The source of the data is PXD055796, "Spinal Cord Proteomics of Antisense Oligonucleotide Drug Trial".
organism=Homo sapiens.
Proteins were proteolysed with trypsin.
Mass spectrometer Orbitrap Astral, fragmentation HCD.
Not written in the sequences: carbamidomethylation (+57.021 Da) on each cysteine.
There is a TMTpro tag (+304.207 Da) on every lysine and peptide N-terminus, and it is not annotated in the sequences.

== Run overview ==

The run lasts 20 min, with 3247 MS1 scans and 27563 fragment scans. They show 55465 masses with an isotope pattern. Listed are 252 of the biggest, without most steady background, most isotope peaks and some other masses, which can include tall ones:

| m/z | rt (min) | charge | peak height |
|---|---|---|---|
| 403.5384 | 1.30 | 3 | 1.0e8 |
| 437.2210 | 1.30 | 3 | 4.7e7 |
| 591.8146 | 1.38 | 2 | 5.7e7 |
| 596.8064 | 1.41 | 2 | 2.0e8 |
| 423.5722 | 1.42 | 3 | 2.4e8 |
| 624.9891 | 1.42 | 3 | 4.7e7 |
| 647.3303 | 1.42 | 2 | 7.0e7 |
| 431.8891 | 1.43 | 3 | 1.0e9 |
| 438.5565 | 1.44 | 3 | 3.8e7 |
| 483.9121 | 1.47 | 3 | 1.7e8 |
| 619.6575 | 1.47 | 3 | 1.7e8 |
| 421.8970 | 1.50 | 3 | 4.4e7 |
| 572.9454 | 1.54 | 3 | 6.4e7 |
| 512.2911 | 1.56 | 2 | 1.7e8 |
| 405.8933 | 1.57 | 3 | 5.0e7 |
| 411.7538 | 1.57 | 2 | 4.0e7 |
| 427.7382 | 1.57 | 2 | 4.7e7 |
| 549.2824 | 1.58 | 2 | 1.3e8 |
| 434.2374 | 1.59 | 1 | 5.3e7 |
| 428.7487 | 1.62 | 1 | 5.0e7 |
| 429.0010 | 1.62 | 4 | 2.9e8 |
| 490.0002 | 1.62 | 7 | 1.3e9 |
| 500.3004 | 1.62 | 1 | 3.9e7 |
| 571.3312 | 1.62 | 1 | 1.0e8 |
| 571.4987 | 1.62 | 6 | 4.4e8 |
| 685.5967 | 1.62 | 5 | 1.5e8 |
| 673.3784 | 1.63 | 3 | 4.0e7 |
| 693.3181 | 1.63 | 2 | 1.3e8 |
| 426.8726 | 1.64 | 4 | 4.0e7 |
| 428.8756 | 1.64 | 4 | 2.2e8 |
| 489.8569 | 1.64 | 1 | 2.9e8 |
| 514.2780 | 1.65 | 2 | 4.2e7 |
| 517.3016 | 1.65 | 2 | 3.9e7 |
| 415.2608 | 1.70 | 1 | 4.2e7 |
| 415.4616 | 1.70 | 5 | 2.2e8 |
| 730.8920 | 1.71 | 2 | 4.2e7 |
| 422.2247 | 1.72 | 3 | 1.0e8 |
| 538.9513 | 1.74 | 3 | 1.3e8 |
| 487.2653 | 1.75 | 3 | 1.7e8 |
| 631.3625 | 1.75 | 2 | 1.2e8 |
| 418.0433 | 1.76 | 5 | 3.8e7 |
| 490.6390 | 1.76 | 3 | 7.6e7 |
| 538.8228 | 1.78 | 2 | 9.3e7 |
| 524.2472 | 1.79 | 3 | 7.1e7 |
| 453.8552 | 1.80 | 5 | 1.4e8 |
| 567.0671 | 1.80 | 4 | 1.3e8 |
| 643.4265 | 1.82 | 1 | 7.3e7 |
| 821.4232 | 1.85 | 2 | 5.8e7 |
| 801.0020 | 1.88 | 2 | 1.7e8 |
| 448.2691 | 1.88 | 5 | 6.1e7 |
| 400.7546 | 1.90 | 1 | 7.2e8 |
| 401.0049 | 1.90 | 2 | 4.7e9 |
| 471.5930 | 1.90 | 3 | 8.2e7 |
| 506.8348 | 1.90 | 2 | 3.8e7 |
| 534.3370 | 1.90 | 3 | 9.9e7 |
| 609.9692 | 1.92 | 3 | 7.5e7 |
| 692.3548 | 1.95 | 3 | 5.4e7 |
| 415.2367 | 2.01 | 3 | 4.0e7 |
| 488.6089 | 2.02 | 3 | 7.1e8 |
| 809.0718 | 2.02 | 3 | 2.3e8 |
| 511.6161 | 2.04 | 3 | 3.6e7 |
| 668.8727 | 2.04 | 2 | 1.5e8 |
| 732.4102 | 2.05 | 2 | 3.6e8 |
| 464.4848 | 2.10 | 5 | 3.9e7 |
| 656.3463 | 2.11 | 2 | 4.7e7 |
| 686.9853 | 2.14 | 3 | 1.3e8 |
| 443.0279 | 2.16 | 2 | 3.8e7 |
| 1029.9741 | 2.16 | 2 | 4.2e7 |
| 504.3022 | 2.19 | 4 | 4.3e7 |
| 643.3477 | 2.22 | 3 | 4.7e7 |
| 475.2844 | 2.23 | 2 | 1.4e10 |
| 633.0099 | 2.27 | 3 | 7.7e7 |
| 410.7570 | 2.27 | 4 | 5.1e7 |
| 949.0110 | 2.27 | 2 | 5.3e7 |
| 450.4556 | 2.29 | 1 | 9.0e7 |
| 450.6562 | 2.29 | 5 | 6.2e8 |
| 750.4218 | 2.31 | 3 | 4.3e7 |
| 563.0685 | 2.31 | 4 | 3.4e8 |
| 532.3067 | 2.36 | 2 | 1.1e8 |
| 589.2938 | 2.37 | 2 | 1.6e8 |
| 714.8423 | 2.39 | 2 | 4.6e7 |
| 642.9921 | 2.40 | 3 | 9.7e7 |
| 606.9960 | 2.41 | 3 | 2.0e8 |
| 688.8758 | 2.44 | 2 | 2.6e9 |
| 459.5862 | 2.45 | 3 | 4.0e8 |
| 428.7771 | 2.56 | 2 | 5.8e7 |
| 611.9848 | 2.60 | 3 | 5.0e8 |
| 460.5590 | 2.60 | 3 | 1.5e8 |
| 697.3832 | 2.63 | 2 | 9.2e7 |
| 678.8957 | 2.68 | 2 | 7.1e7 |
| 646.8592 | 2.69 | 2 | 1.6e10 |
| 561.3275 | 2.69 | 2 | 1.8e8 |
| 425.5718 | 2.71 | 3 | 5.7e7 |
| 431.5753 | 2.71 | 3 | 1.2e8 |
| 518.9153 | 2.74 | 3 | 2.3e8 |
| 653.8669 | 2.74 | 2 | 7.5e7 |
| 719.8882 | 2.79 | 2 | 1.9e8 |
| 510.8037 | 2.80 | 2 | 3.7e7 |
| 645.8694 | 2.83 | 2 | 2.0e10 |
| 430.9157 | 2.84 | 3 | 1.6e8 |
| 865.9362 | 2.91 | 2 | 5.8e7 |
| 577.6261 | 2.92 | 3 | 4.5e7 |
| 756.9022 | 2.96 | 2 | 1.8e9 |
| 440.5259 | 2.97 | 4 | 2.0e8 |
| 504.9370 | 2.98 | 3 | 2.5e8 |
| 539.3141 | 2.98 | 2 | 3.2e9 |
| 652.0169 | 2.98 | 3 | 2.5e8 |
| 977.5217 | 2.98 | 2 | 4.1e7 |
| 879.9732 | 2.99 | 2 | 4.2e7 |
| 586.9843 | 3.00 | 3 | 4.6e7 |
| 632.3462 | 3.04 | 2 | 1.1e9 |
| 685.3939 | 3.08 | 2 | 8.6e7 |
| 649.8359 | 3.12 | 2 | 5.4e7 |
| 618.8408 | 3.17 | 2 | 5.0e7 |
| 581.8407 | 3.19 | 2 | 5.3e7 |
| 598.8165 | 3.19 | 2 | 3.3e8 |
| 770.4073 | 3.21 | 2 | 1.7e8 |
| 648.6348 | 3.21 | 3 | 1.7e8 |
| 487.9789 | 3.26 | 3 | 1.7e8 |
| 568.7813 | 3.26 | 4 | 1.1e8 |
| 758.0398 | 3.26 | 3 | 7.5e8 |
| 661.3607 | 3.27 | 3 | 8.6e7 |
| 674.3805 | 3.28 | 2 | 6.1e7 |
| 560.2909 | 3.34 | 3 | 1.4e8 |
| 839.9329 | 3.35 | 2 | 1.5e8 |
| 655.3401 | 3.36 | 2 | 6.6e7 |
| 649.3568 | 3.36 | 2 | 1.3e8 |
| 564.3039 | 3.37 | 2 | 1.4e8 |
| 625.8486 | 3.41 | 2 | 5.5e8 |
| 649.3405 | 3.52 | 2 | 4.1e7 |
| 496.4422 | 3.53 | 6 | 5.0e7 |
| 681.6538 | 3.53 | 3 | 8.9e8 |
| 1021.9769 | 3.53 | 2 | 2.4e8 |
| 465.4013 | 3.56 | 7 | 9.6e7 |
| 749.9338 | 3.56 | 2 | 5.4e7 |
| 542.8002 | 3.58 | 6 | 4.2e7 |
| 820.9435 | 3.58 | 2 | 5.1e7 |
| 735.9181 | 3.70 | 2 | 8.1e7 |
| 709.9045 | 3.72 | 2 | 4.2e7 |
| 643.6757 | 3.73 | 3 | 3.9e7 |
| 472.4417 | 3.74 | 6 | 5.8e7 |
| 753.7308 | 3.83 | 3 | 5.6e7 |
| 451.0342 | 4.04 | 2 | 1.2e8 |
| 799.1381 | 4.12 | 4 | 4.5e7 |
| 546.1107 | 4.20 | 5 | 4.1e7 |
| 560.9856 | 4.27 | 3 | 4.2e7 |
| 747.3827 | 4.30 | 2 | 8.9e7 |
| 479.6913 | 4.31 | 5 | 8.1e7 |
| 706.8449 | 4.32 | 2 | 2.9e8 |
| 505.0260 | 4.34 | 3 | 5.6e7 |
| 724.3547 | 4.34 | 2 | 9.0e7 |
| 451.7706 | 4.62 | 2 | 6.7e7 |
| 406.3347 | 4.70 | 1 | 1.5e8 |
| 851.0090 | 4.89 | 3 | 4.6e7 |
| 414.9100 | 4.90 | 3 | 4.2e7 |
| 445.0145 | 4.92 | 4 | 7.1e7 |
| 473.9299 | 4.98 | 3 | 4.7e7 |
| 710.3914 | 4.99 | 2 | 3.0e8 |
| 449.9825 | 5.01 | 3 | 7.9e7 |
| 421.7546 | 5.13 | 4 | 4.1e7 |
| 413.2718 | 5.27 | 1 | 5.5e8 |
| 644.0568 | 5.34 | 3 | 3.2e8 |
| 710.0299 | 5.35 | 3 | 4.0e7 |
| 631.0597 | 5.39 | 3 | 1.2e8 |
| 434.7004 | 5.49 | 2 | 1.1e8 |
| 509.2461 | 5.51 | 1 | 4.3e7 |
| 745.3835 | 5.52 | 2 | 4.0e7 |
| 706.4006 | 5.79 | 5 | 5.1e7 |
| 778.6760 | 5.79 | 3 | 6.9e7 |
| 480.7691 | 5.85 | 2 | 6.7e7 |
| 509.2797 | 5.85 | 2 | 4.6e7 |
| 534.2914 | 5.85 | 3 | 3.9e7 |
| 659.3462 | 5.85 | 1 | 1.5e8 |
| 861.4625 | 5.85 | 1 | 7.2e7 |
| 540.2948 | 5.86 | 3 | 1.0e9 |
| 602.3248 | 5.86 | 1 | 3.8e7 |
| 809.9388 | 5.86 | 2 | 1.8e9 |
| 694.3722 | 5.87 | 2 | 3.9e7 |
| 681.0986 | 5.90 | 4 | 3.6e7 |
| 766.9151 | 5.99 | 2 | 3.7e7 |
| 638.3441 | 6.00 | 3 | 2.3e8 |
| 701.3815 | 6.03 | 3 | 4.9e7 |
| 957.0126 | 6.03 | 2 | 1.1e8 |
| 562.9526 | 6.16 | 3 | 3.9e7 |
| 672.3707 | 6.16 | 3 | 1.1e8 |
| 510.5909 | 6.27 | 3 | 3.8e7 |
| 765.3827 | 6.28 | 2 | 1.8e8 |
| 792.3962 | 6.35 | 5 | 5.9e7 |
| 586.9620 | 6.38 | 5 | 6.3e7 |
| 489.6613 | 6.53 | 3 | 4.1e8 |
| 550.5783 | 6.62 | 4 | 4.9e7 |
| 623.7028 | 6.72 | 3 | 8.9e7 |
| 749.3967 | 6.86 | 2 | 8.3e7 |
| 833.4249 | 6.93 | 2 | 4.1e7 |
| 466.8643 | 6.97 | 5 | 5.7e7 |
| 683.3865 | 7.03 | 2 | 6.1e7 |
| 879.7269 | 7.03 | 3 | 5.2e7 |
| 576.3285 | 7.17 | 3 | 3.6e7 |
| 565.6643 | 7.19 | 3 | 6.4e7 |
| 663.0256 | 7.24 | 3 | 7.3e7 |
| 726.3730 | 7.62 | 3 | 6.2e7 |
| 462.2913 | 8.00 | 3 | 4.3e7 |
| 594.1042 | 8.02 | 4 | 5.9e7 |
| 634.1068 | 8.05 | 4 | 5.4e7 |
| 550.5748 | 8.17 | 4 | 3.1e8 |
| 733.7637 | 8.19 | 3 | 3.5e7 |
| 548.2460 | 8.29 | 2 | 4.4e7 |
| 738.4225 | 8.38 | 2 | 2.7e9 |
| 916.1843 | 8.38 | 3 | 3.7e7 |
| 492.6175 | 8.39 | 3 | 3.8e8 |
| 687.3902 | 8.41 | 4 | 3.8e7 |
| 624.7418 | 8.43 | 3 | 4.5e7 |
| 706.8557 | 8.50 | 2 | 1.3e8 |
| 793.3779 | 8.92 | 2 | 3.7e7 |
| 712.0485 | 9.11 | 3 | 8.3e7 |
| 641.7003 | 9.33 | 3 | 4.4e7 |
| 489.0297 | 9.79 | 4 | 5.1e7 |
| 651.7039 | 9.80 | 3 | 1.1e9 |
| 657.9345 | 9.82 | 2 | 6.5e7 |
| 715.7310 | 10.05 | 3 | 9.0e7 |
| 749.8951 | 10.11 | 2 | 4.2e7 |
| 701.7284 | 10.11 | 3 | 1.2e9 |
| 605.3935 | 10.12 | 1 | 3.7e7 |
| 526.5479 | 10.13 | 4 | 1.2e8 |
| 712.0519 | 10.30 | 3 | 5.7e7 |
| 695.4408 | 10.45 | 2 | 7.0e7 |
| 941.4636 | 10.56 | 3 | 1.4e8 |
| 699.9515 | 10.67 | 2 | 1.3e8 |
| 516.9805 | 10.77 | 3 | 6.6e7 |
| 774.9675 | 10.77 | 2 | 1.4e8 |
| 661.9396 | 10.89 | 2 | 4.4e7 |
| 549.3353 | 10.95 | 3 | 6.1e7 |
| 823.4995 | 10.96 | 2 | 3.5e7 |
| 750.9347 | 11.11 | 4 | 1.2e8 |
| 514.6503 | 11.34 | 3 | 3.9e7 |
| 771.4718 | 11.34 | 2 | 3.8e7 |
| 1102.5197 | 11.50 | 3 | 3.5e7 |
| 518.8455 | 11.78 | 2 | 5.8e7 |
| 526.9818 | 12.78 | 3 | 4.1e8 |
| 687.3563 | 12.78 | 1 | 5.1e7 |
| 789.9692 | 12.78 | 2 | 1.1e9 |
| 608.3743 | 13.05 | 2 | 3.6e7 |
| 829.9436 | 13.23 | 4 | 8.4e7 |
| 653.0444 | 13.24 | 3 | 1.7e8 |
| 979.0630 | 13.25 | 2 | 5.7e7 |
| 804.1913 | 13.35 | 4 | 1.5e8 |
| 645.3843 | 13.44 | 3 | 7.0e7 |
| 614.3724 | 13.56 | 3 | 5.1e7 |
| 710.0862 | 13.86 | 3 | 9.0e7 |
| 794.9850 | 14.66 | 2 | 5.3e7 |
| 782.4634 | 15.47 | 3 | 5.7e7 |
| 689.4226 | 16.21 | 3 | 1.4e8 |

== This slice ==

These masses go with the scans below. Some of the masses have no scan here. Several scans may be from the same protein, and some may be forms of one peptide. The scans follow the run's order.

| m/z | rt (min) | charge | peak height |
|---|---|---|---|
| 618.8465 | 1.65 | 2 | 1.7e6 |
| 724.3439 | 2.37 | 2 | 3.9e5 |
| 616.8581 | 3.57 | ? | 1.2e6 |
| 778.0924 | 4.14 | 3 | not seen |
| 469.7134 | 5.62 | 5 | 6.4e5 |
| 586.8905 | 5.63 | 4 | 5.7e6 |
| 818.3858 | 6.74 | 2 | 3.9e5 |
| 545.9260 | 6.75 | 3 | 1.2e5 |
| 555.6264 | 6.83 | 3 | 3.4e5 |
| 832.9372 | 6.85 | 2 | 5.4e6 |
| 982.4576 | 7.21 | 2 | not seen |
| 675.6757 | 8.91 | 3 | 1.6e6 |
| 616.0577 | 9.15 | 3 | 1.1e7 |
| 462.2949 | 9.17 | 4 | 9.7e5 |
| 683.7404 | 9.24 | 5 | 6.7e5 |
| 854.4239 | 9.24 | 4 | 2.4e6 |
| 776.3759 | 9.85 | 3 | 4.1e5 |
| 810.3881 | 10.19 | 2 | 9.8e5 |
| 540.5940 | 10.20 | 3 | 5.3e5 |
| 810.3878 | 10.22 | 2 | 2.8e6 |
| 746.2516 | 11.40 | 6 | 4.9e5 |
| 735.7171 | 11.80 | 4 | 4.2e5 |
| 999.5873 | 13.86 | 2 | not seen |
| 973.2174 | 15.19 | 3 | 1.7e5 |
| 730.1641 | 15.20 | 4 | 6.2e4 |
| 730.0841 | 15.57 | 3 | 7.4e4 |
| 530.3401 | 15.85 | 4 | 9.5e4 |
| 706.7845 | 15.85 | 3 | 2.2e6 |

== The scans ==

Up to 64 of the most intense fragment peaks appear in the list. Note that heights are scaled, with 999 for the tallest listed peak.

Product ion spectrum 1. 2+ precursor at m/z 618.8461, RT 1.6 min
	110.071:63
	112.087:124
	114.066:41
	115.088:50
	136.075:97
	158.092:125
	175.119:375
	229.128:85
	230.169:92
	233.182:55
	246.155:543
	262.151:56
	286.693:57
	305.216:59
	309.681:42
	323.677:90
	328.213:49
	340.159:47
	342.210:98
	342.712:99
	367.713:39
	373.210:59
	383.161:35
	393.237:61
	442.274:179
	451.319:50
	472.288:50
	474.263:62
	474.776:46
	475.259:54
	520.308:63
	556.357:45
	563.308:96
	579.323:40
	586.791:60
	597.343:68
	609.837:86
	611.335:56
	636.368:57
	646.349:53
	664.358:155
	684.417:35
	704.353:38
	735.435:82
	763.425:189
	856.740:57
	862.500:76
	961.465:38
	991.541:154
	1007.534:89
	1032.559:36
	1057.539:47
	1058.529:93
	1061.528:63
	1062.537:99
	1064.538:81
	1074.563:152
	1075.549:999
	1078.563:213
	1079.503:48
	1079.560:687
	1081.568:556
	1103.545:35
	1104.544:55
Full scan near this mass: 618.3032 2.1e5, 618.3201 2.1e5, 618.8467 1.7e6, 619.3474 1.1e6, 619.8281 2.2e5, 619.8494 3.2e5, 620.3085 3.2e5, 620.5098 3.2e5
Ranking:
1) GSNTVVEAR, 99%
From: Septin-4 (SEPTIN4, O43236)
Fragment annotation: 112.087 = imm. R-17, 158.092 = y1-17, 175.119 = y1, 229.128 = y2-17, 246.155 = y2, 305.216 = cleaved tag, 474.263 = y4, 563.308 = b3, 609.837 = precursor-18^2+, 646.349 = b4-18, 664.358 = b4, 735.435 = a5, 763.425 = b5, 862.500 = b6, 991.541 = b7

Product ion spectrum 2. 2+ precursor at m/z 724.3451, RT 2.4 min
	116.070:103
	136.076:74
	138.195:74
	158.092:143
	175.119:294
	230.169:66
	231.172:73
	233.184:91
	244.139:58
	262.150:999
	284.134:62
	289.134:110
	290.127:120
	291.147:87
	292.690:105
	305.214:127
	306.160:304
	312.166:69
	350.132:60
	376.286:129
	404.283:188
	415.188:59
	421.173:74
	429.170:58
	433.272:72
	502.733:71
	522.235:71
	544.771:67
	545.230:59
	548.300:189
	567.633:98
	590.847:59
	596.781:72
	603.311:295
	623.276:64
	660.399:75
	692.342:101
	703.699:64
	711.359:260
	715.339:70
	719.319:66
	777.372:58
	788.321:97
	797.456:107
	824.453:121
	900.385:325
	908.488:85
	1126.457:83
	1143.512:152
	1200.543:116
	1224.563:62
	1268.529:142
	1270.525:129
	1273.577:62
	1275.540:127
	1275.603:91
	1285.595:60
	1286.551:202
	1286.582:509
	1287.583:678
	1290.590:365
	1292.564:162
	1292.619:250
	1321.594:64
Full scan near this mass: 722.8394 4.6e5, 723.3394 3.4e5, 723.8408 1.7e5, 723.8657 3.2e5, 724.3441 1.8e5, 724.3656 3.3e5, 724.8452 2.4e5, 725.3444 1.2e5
Ranking:
1) GADYLSCDSR, 99%
From: Tight junction protein 2 (TJP2, Q9UDY2)
Fragment annotation: 136.076 = imm. Y, 158.092 = y1-17, 175.119 = y1, 244.139 = y2-18, 262.150 = y2, 305.214 = cleaved tag, 350.132 = internal-ADY, 433.272 = b2, 548.300 = b3, 711.359 = b4, 715.339 = precursor-18^2+, 719.319 = y6-18, 824.453 = b5, 900.385 = y7, 1273.577 = b9

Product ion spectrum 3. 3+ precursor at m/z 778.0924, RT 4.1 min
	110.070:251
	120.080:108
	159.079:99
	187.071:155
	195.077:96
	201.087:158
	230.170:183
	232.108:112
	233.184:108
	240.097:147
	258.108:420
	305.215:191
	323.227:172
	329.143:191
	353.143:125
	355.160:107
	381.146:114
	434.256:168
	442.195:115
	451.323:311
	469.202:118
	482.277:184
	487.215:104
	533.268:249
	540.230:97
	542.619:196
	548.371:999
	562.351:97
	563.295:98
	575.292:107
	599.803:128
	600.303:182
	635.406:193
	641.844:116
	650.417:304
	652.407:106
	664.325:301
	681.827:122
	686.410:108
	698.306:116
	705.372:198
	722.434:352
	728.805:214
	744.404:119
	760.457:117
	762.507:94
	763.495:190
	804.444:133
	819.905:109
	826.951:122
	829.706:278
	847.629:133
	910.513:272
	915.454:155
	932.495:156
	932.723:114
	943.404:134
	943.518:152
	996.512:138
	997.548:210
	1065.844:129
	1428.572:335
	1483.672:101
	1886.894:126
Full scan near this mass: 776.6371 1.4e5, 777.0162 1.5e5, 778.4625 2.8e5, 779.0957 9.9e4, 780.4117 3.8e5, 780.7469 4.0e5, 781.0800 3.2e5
Ranking:
1) SSEPVQHEEIEIAQK, 99%
From: a variant or close relative of Tight junction protein 2 (TJP2, Q9UDY2)
Fragment annotation: 110.070 = imm. H, 305.215 = cleaved tag, 451.323 = y1, 562.351 = y2-17, 599.803 = b8^2+, 600.303 = b8^2+ 13C, 650.417 = y3, 664.325 = b9^2+, 705.372 = b4, 763.495 = y4, 804.444 = b5, 932.495 = b6

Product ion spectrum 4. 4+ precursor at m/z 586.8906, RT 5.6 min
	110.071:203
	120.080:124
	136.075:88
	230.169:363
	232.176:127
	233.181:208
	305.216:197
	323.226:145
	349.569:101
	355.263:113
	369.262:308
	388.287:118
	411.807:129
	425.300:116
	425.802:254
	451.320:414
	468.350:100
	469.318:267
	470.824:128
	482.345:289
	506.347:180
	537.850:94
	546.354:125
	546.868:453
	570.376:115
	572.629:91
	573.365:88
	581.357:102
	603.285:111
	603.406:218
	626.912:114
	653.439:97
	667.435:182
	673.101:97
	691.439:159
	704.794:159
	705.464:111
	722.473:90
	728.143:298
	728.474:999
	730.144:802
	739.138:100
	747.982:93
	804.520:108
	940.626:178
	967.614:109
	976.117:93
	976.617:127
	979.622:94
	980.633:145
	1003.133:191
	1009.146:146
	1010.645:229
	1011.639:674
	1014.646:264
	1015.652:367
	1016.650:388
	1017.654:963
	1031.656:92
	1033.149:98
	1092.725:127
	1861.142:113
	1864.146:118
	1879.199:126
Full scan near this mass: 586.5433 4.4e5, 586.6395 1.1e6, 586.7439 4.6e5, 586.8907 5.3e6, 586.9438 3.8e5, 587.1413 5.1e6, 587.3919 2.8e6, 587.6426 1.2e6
Ranking:
1) KLIELQAGKK, 99%
From: Glucosidase 2 subunit beta (PRKCSH, P14314)
Fragment annotation: 305.216 = cleaved tag, 369.262 = b1^2+, 425.802 = b2^2+, 451.320 = y1, 470.824 = y3^2+, 482.345 = b3^2+, 506.347 = y4^2+, 546.868 = b4^2+, 570.376 = y5^2+, 603.406 = b5^2+, 626.912 = y6^2+, 667.435 = b6^2+, 691.439 = y7^2+, 722.473 = b8-18^2+, 747.982 = y8^2+, 804.520 = y9^2+, 940.626 = y3, 1092.725 = b4

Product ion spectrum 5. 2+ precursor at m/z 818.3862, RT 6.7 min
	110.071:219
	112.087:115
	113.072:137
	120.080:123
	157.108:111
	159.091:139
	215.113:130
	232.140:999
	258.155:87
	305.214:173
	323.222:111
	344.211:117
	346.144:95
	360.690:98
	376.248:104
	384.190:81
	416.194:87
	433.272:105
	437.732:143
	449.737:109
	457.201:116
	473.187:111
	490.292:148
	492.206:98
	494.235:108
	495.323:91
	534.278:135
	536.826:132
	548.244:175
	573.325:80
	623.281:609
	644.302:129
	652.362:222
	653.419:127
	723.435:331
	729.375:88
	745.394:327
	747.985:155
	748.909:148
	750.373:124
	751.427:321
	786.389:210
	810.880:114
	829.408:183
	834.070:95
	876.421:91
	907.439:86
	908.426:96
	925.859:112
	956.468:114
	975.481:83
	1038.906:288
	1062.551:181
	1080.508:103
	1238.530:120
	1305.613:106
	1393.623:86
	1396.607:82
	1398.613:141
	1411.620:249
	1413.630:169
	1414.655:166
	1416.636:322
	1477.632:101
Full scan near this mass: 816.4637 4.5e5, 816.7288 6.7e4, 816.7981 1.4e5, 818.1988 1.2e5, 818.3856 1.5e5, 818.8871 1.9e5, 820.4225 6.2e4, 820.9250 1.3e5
Ranking:
1) AFEVM[Oxidation]DEFDGR, 99%
From: Tight junction protein 2 (TJP2, Q9UDY2)
Fragment annotation: 112.087 = imm. R-17, 120.080 = imm. F, 157.108 = y1-18, 215.113 = y2-17, 232.140 = y2, 305.214 = cleaved tag, 376.248 = b1, 494.235 = y4, 495.323 = a2, 623.281 = y5, 652.362 = b3, 723.435 = a4, 751.427 = b4, 786.389 = precursor-64^2+

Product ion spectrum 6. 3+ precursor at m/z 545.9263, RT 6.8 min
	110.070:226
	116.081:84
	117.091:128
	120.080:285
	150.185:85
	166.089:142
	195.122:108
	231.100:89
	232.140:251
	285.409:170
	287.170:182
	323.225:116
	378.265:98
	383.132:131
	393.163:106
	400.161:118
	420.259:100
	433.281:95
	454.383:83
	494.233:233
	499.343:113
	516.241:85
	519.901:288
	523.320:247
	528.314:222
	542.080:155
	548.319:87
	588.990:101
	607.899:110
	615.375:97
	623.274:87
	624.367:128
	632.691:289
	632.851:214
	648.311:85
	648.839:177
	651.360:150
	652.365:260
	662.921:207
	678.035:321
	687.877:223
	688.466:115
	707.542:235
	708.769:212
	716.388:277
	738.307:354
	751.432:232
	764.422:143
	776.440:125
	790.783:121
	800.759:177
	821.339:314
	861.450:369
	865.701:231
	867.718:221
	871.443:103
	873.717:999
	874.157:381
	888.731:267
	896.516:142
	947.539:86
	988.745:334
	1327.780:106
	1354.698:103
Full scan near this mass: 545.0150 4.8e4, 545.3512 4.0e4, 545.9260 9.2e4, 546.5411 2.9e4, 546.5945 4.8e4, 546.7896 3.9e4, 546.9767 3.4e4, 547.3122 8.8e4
The same neutral mass as scan 5, in a different charge state and at about the same time. Recurring here: that scan's b3, b4, y2, y4 and y5.
Ranking:
1) AFEVM[Oxidation]DEFDGR, 99%
From: Tight junction protein 2 (TJP2, Q9UDY2)
Fragment annotation: 120.080 = imm. F, 232.140 = y2, 494.233 = y4, 523.320 = b2, 623.274 = y5, 624.367 = a3, 652.365 = b3, 738.307 = y6, 751.432 = b4, 821.339 = y7-64

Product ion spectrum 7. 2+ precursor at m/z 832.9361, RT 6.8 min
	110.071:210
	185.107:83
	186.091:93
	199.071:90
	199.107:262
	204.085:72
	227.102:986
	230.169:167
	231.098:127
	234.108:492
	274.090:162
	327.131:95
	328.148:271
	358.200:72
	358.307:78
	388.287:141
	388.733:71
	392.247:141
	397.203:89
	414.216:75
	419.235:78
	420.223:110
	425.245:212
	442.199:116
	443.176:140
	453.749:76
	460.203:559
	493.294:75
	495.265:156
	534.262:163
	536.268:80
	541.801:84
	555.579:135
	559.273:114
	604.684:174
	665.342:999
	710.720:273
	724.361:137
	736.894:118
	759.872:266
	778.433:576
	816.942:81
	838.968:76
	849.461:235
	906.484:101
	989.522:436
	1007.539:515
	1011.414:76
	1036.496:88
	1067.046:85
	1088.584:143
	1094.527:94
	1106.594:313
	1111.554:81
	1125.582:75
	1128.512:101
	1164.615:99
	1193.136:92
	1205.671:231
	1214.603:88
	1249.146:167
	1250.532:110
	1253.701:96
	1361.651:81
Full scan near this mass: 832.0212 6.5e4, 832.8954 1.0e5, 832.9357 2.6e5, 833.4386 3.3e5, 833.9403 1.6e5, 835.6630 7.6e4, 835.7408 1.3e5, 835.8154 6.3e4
Ranking:
1) STGDIAGTVVPETN, 99%
From: Tight junction protein 2 (TJP2, Q9UDY2)
Fragment annotation: 199.107 = internal-PE-28, 227.102 = internal-PE, 231.098 = internal-ET, 234.108 = y2, 328.148 = internal-PET, 392.247 = b1, 442.199 = y4-18, 443.176 = y4-17, 460.203 = y4, 493.294 = b2, 559.273 = y5, 665.342 = b4, 778.433 = b5, 849.461 = b6, 906.484 = b7, 989.522 = b8-18, 1007.539 = b8, 1088.584 = b9-18, 1106.594 = b9, 1205.671 = b10

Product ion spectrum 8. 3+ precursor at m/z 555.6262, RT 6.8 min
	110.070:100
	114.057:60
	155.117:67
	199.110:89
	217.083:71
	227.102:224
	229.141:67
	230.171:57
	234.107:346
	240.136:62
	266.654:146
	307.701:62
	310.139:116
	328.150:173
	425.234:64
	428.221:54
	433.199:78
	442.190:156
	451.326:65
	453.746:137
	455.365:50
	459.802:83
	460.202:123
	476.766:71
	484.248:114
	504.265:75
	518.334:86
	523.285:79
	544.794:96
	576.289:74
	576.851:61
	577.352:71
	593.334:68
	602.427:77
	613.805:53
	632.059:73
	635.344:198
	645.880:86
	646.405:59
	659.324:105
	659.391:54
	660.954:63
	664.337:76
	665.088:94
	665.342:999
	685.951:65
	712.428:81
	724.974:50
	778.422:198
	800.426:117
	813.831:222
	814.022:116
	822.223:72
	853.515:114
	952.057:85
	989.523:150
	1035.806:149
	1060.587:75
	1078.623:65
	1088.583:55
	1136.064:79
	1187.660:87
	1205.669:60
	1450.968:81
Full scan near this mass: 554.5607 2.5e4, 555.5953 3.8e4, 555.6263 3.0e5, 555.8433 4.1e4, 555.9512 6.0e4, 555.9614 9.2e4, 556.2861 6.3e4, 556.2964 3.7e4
The same neutral mass as scan 7, at another charge and at about the same time. Shared peaks include scan 7's b4, b5, b10, y2 and y4.
Ranking:
1) STGDIAGTVVPETN, 85%
From: Tight junction protein 2 (TJP2, Q9UDY2)
Fragment annotation: 217.083 = y2-17, 234.107 = y2, 310.139 = internal-PET-18, 328.150 = internal-PET, 425.234 = internal-VVPE, 442.190 = y4-18, 460.202 = y4, 665.342 = b4, 778.422 = b5, 989.523 = b8-18, 1088.583 = b9-18, 1187.660 = b10-18, 1205.669 = b10

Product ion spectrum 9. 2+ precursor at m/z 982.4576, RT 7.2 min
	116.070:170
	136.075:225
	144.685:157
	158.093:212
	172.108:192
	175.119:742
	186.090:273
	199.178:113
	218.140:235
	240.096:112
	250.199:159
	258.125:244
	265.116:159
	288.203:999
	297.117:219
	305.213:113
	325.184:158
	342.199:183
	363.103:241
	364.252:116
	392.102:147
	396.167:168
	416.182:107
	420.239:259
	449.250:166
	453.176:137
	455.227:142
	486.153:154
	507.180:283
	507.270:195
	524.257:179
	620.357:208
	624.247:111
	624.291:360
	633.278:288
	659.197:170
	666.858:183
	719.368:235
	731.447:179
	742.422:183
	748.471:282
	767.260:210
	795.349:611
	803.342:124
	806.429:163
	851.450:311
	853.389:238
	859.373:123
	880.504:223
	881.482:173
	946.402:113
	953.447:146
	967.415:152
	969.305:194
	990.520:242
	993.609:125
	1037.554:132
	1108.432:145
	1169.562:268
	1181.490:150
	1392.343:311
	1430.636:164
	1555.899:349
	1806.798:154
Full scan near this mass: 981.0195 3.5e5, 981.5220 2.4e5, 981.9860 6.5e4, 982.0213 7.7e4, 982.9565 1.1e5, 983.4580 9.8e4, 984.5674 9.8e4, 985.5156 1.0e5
Ranking:
1) DSLYVDGDCTMDIR, 99%
From: Isoform IIb of Profilin-2 (PFN2, P35080-2) (or a close relative)
Fragment annotation: 136.075 = imm. Y, 158.093 = y1-17, 175.119 = y1, 288.203 = y2, 305.213 = cleaved tag, 420.239 = b1, 507.270 = b2, 620.357 = b3, 795.349 = y6, 1169.562 = b8, 1181.490 = y10, 1430.636 = b10

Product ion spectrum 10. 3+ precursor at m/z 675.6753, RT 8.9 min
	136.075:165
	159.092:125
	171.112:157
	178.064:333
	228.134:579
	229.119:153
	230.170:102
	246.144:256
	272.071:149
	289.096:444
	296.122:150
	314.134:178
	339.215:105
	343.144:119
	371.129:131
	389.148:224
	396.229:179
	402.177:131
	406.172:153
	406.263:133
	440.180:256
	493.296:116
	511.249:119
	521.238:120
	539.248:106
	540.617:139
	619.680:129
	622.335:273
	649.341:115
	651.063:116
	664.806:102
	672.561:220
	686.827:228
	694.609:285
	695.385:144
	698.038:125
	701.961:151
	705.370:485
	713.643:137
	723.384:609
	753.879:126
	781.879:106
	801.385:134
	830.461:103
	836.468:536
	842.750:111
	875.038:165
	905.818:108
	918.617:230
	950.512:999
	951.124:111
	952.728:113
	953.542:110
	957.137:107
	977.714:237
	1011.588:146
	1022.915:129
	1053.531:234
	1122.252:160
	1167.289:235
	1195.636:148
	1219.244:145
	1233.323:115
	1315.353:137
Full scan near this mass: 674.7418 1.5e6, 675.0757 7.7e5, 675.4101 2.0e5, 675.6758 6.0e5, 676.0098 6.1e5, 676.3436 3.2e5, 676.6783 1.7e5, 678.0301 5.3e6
Ranking:
1) TSETINPTDGSVICQV, 98%
From: Cytosolic 10-formyltetrahydrofolate dehydrogenase (ALDH1L1, O75891)
Fragment annotation: 228.134 = y2-18, 229.119 = y2-17, 246.144 = y2, 296.122 = internal-PTD-18, 314.134 = internal-PTD, 389.148 = y3-17, 406.172 = y3, 406.263 = b1, 493.296 = b2, 622.335 = b3, 695.385 = a4, 723.384 = b4, 836.468 = b5, 950.512 = b6

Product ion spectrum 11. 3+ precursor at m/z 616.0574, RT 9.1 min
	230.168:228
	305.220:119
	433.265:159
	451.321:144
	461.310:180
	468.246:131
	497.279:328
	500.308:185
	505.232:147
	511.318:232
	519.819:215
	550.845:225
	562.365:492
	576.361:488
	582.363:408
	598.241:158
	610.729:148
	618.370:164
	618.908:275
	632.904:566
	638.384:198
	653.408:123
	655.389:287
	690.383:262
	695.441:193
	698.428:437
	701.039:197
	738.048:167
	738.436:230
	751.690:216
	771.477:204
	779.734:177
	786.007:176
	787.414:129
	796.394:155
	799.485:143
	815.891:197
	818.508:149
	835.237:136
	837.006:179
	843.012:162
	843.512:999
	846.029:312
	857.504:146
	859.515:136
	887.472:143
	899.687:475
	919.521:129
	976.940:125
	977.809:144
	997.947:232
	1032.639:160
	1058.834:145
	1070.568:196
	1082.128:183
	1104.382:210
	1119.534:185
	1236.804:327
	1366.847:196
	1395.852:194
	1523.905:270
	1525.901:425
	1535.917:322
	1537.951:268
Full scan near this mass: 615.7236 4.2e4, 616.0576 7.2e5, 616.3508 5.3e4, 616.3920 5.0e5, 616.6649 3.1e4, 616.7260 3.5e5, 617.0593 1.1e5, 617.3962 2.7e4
Ranking:
1) GRPGPIGVLLMK, 90%
From: Tight junction protein 2 (TJP2, Q9UDY2)
Fragment annotation: 433.265 = b6-17^2+, 451.321 = y1, 511.318 = b8-17^2+, 519.819 = b8^2+, 576.361 = b9^2+, 582.363 = y2, 632.904 = b10^2+, 655.389 = b4-17, 695.441 = y3, 698.428 = b11^2+, 1395.852 = b11

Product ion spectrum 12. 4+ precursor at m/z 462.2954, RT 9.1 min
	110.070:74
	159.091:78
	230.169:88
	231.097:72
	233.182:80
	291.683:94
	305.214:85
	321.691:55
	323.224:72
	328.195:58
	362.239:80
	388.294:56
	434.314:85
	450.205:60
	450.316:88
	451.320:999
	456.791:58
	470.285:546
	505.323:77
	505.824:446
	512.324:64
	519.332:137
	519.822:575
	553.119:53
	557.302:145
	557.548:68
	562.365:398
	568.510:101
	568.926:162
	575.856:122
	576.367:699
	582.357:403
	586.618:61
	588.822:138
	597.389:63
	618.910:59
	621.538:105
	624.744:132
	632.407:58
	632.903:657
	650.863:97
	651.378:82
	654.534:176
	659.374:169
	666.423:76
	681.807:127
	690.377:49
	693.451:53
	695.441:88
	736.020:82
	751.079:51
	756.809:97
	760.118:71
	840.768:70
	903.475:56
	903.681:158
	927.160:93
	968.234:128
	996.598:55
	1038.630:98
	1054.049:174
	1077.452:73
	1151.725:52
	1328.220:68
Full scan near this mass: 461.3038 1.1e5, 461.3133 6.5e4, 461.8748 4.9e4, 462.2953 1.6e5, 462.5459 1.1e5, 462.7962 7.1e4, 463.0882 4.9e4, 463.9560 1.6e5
Same neutral mass as scan 11, at another charge and at about the same time. The peaks in common include scan 11's b8^2+, b9^2+, b10^2+, y1, y2 and y3.
Ranking:
1) GRPGPIGVLLMK, 95%
From: Tight junction protein 2 (TJP2, Q9UDY2)
Fragment annotation: 291.683 = y2^2+, 305.214 = cleaved tag, 328.195 = b4-17^2+, 362.239 = b1, 451.320 = y1, 470.285 = b7^2+, 519.822 = b8^2+, 576.367 = b9^2+, 582.357 = y2, 597.389 = b3-18, 632.903 = b10^2+, 695.441 = y3, 1038.630 = b8, 1151.725 = b9

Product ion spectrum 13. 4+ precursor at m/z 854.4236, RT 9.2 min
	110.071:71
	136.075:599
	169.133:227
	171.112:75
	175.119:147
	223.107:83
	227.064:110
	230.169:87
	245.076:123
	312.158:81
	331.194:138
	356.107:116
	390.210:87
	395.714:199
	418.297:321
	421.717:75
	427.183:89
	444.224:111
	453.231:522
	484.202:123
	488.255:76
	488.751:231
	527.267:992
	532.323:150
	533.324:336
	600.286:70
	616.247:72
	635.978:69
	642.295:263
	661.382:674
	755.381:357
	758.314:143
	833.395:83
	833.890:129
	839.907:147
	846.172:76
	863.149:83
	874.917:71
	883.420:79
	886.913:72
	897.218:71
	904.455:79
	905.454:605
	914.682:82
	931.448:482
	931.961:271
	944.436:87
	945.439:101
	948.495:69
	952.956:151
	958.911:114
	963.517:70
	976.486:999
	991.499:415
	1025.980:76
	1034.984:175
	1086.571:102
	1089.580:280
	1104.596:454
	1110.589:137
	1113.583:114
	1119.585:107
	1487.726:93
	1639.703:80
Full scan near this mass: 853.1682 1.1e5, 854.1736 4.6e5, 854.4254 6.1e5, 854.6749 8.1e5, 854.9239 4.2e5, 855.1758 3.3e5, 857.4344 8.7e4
Ranking:
1) LDQEDALLGSYPVDDGCRIHVIDHSGAR picked at isotope +2, 90%
From: Tubulin-folding cofactor B (TBCB, Q99426)
Fragment annotation: 110.071 = imm. H, 136.075 = imm. Y, 171.112 = internal-LG, 175.119 = y1, 227.064 = internal-ED-18, 245.076 = internal-ED, 390.210 = y4, 418.297 = b1, 427.183 = internal-PVDD, 484.202 = internal-PVDDG, 527.267 = y5, 533.324 = b2, 642.295 = y6, 661.382 = b3, 755.381 = y7, 905.454 = b5, 948.495 = a6, 976.486 = b6, 991.499 = y9, 1086.571 = y10-18, 1089.580 = b7, 1104.596 = y10

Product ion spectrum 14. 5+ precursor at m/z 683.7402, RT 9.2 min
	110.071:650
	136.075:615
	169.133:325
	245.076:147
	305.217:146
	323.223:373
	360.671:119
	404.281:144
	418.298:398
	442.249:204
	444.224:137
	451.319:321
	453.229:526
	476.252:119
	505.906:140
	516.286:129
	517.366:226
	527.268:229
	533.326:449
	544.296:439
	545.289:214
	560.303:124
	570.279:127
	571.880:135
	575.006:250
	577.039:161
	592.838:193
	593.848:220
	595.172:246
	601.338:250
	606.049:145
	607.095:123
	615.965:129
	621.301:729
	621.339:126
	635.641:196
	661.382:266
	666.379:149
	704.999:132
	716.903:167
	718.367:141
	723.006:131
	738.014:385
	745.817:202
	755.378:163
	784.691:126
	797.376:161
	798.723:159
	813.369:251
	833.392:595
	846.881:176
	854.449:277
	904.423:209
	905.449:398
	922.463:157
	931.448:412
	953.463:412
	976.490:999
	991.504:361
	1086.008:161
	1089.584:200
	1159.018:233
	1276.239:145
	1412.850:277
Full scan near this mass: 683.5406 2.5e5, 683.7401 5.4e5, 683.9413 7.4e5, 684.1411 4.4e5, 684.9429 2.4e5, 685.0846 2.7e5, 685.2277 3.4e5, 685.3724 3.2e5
Ranking:
1) LDQEDALLGSYPVDDGCRIHVIDHSGAR picked at isotope +2, 90%
From: Tubulin-folding cofactor B (TBCB, Q99426)
Fragment annotation: 110.071 = imm. H, 136.075 = imm. Y, 305.217 = cleaved tag, 418.298 = b1, 527.268 = y5, 533.326 = b2, 661.382 = b3, 755.378 = y7, 854.449 = y8, 905.449 = b5, 976.490 = b6, 991.504 = y9, 1089.584 = b7

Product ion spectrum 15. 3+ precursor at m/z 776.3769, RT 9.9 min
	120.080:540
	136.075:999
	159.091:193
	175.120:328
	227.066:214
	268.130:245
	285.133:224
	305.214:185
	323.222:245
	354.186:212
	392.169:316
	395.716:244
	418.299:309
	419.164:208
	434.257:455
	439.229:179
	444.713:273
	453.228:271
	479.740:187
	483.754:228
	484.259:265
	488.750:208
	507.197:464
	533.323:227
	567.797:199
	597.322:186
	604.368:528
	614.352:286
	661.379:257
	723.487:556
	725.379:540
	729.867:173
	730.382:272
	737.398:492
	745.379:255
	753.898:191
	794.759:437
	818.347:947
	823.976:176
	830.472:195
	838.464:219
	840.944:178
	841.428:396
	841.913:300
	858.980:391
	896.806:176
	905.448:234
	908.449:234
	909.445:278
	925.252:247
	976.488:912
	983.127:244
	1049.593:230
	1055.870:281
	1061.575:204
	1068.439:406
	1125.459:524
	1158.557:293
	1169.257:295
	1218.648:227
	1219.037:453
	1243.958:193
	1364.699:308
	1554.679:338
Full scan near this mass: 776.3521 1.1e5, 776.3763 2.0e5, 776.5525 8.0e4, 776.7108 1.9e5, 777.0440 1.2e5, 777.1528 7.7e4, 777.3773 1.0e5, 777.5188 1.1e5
Ranking:
1) LDQEDALLGSYPVDDGCR, 99%
From: Tubulin-folding cofactor B (TBCB, Q99426)
Fragment annotation: 136.075 = imm. Y, 175.120 = y1, 305.214 = cleaved tag, 392.169 = y3, 418.299 = b1, 507.197 = y4, 533.323 = b2, 661.379 = b3, 818.347 = y7, 905.448 = b5, 976.488 = b6, 1068.439 = y9, 1125.459 = y10

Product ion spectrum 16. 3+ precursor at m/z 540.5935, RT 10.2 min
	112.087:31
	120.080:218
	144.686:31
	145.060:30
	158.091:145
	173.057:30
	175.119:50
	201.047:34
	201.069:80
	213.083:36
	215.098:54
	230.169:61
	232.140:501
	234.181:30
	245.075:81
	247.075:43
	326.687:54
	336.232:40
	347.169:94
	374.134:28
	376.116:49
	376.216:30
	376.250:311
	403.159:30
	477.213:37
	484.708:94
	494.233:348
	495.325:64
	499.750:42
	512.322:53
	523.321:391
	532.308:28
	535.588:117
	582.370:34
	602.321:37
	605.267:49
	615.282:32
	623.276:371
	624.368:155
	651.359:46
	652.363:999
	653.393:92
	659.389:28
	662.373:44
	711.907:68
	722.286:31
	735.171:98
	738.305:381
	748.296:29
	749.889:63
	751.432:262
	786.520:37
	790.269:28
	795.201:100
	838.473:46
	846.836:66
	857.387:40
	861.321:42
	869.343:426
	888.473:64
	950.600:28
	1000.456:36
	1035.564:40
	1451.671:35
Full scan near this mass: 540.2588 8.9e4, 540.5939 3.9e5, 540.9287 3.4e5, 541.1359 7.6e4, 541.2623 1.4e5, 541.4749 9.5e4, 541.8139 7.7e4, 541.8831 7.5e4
Relative to scan 6, this peptide measures about 16.00 Da lighter. Shared peaks include scan 6's b2, b3, b4, y2, y4, y5 and y6.
Ranking:
1) AFEVMDEFDGR, 99%
From: Tight junction protein 2 (TJP2, Q9UDY2)
Fragment annotation: 112.087 = imm. R-17, 120.080 = imm. F, 145.060 = internal-DG-28, 158.091 = y1-17, 173.057 = internal-DG, 175.119 = y1, 232.140 = y2, 245.075 = internal-DE, 247.075 = internal-MD, 347.169 = y3, 376.116 = internal-MDE, 376.250 = b1, 477.213 = y4-17, 484.708 = y8^2+, 494.233 = y4, 495.325 = a2, 523.321 = b2, 605.267 = y5-18, 623.276 = y5, 624.368 = a3, 652.363 = b3, 738.305 = y6, 751.432 = b4, 869.343 = y7

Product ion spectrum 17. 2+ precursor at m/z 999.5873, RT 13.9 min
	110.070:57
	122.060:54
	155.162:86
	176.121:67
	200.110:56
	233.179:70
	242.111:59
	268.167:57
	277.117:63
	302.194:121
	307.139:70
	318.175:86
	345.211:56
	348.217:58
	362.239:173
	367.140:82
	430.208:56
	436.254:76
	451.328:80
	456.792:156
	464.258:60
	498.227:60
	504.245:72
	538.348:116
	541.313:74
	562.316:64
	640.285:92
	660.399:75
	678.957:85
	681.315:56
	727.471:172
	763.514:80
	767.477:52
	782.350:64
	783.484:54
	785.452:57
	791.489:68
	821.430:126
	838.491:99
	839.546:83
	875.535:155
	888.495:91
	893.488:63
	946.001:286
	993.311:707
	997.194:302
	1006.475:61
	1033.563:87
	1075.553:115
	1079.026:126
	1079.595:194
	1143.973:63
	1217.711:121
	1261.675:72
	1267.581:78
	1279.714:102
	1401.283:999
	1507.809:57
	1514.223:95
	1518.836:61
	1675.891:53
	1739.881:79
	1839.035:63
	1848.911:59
Ranking:
1) GWLTINNISLMK, 90%
From: Dynamin-2 (DNM2, P50570)
Fragment annotation: 362.239 = b1, 451.328 = y1, 562.316 = y7^2+, 660.399 = y9-18^2+, 875.535 = b5

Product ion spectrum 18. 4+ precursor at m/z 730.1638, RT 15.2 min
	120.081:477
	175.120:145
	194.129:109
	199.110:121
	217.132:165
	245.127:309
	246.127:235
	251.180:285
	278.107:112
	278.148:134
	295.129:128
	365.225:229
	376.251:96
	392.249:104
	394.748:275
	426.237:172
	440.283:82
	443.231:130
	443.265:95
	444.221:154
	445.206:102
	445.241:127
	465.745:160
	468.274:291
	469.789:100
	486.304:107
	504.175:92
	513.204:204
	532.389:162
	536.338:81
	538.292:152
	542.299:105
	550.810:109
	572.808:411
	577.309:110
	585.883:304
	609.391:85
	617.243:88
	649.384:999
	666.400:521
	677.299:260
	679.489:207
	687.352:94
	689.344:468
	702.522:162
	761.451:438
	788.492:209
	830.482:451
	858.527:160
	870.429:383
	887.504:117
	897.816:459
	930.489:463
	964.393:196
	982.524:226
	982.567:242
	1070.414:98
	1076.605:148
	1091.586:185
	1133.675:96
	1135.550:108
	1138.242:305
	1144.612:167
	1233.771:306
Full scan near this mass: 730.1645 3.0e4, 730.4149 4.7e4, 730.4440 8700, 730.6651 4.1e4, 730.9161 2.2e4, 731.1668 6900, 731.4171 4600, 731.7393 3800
Ranking:
1) YLFSDITPTPFVPFTVSHLK, 45%
From: Phosphopentomutase (PGM2, Q96G03), if the peptide is right
Fragment annotation: 120.081 = imm. F, 394.748 = y4^2+, 440.283 = a1, 445.241 = internal-TPFV, 468.274 = b1, 666.400 = y9^2+, 788.492 = y4, 887.504 = y13^2+, 930.489 = b5, 1144.612 = b7

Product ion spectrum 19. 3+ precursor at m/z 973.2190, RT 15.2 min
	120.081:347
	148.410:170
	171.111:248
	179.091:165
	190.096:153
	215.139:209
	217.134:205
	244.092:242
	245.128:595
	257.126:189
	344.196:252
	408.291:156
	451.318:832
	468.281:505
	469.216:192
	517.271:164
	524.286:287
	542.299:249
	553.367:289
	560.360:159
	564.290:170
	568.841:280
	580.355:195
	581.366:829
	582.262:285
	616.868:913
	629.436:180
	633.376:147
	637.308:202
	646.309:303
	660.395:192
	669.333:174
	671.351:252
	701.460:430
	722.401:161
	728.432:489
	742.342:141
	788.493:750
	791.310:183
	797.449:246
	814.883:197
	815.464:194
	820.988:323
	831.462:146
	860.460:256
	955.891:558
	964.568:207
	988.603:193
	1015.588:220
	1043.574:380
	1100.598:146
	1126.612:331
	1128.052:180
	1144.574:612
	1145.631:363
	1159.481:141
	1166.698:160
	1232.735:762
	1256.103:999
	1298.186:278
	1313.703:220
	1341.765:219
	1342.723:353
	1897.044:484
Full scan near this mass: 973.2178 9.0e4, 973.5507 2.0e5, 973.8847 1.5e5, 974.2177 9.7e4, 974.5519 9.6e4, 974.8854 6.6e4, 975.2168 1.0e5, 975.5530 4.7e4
Ranking:
1) YLFSDITPTPFVPFTVSHLK, 99%
From: Phosphopentomutase (PGM2, Q96G03)
Fragment annotation: 120.081 = imm. F, 344.196 = internal-PFV, 451.318 = y1, 468.281 = b1, 542.299 = internal-PTPFV, 553.367 = a2, 581.366 = b2, 616.868 = y8^2+, 669.333 = internal-PFTVSH, 701.460 = y3, 728.432 = b3, 788.493 = y4, 797.449 = b4-18, 815.464 = b4, 988.603 = y6, 1043.574 = b6, 1126.612 = b7-18, 1232.735 = y8, 1342.723 = b9

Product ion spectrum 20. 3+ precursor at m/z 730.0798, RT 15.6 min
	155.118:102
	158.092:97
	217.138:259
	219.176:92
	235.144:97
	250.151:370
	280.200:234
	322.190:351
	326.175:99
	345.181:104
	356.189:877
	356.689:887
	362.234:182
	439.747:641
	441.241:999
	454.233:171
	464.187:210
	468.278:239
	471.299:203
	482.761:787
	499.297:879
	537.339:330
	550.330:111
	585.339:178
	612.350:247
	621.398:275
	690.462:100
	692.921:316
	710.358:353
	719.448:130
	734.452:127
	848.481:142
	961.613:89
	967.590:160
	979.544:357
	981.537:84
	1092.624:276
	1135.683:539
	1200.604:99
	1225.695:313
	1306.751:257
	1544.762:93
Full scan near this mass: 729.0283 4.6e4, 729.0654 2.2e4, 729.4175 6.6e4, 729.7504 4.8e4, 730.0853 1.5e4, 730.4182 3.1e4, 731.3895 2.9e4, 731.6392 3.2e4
Ranking:
1) GHPDVATMLNILALVYR picked at isotope +1, 60%
From: Kinesin light chain 4 (KLC4, Q9NSK0), if the peptide is right
Fragment annotation: 158.092 = y1-17, 250.151 = b2^2+, 356.189 = b4^2+, 356.689 = b4^2+ 13C, 362.234 = b1, 441.241 = b6^2+, 471.299 = a2, 482.761 = b7-18^2+, 499.297 = b2, 550.330 = y4, 734.452 = y6, 1306.751 = y11

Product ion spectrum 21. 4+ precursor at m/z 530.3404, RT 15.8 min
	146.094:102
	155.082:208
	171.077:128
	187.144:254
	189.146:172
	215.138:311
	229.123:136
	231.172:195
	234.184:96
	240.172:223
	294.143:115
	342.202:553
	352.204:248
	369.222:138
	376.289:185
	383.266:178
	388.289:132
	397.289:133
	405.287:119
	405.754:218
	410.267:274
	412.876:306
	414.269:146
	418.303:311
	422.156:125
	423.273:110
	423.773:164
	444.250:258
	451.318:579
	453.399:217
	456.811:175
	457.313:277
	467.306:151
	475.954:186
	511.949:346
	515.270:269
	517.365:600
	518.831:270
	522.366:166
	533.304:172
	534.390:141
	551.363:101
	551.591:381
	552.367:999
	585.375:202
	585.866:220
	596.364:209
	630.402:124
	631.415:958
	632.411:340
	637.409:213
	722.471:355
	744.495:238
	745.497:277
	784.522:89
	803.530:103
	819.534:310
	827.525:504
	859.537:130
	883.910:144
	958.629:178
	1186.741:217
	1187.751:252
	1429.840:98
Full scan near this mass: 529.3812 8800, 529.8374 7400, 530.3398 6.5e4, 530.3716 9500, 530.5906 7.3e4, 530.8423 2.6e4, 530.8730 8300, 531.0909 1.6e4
Ranking:
1) VLNLTLIDLPGITK, 99%
From: Dynamin-2 (DNM2, P50570) (or a close relative)
Fragment annotation: 342.202 = internal-LID, 376.289 = a1, 410.267 = y5^2+, 451.318 = y1, 517.365 = b2, 552.367 = y2, 631.415 = b3, 637.409 = y9^2+, 722.471 = y4, 744.495 = b4, 819.534 = y5, 827.525 = b5-18, 958.629 = b6, 1186.741 = b8, 1187.751 = b8 13C

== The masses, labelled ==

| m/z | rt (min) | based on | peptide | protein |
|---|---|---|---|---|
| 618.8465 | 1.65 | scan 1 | GSNTVVEAR | SEPTIN4 |
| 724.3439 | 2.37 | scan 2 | GADYLSCDSR | TJP2 |
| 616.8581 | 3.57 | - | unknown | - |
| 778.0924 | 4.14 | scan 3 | SSEPVQHEEIEIAQK | a variant or close relative of TJP2 |
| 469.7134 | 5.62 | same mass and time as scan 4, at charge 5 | KLIELQAGKK | PRKCSH |
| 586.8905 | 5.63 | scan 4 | KLIELQAGKK | PRKCSH |
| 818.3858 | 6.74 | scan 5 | AFEVM[Oxidation]DEFDGR | TJP2 |
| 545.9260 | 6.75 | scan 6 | AFEVM[Oxidation]DEFDGR | TJP2 |
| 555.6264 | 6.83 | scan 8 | STGDIAGTVVPETN | TJP2 |
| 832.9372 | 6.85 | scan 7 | STGDIAGTVVPETN | TJP2 |
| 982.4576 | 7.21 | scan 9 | DSLYVDGDCTMDIR | PFN2 (or a close relative) |
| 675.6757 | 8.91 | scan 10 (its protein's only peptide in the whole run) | TSETINPTDGSVICQV | ALDH1L1 (rests on one peptide) |
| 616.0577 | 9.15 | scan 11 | GRPGPIGVLLMK | TJP2 |
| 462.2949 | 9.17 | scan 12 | GRPGPIGVLLMK | TJP2 |
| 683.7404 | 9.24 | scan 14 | LDQEDALLGSYPVDDGCRIHVIDHSGAR picked at isotope +2 | TBCB |
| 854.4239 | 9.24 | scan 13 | LDQEDALLGSYPVDDGCRIHVIDHSGAR picked at isotope +2 | TBCB |
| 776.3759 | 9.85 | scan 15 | LDQEDALLGSYPVDDGCR | TBCB |
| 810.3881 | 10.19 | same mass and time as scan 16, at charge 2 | AFEVMDEFDGR | TJP2 |
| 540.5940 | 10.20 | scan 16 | AFEVMDEFDGR | TJP2 |
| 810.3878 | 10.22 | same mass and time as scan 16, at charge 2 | AFEVMDEFDGR | TJP2 |
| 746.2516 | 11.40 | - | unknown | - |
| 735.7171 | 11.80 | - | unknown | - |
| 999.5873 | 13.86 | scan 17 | GWLTINNISLMK | DNM2 |
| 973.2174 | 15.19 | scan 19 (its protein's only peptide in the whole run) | YLFSDITPTPFVPFTVSHLK | PGM2 (rests on one peptide) |
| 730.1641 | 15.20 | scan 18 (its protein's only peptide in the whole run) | YLFSDITPTPFVPFTVSHLK (only a guess) | PGM2, if the peptide is right (rests on one peptide) |
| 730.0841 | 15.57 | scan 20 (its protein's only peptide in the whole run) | GHPDVATMLNILALVYR picked at isotope +1 (uncertain) | KLC4, if the peptide is right (rests on one peptide) |
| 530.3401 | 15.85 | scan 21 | VLNLTLIDLPGITK | DNM2 (or a close relative) |
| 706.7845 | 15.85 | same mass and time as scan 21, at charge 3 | VLNLTLIDLPGITK | DNM2 (or a close relative) |

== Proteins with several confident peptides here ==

- Scans 2, 3, 5, 6, 7, 8, 11, 12 and 16: 5 peptides of Tight junction protein 2 (TJP2, Q9UDY2) or of its close relatives.
- Scans 13, 14 and 15: 2 peptides of Tubulin-folding cofactor B (TBCB, Q99426). These scans cover residues 67-94 of its 244 residues.
- Scans 17 and 21: 2 peptides of Dynamin-2 (DNM2, P50570). These scans cover residues 129-142 and 524-535 of its 870 residues. 1 of the peptides could also come from a close relative.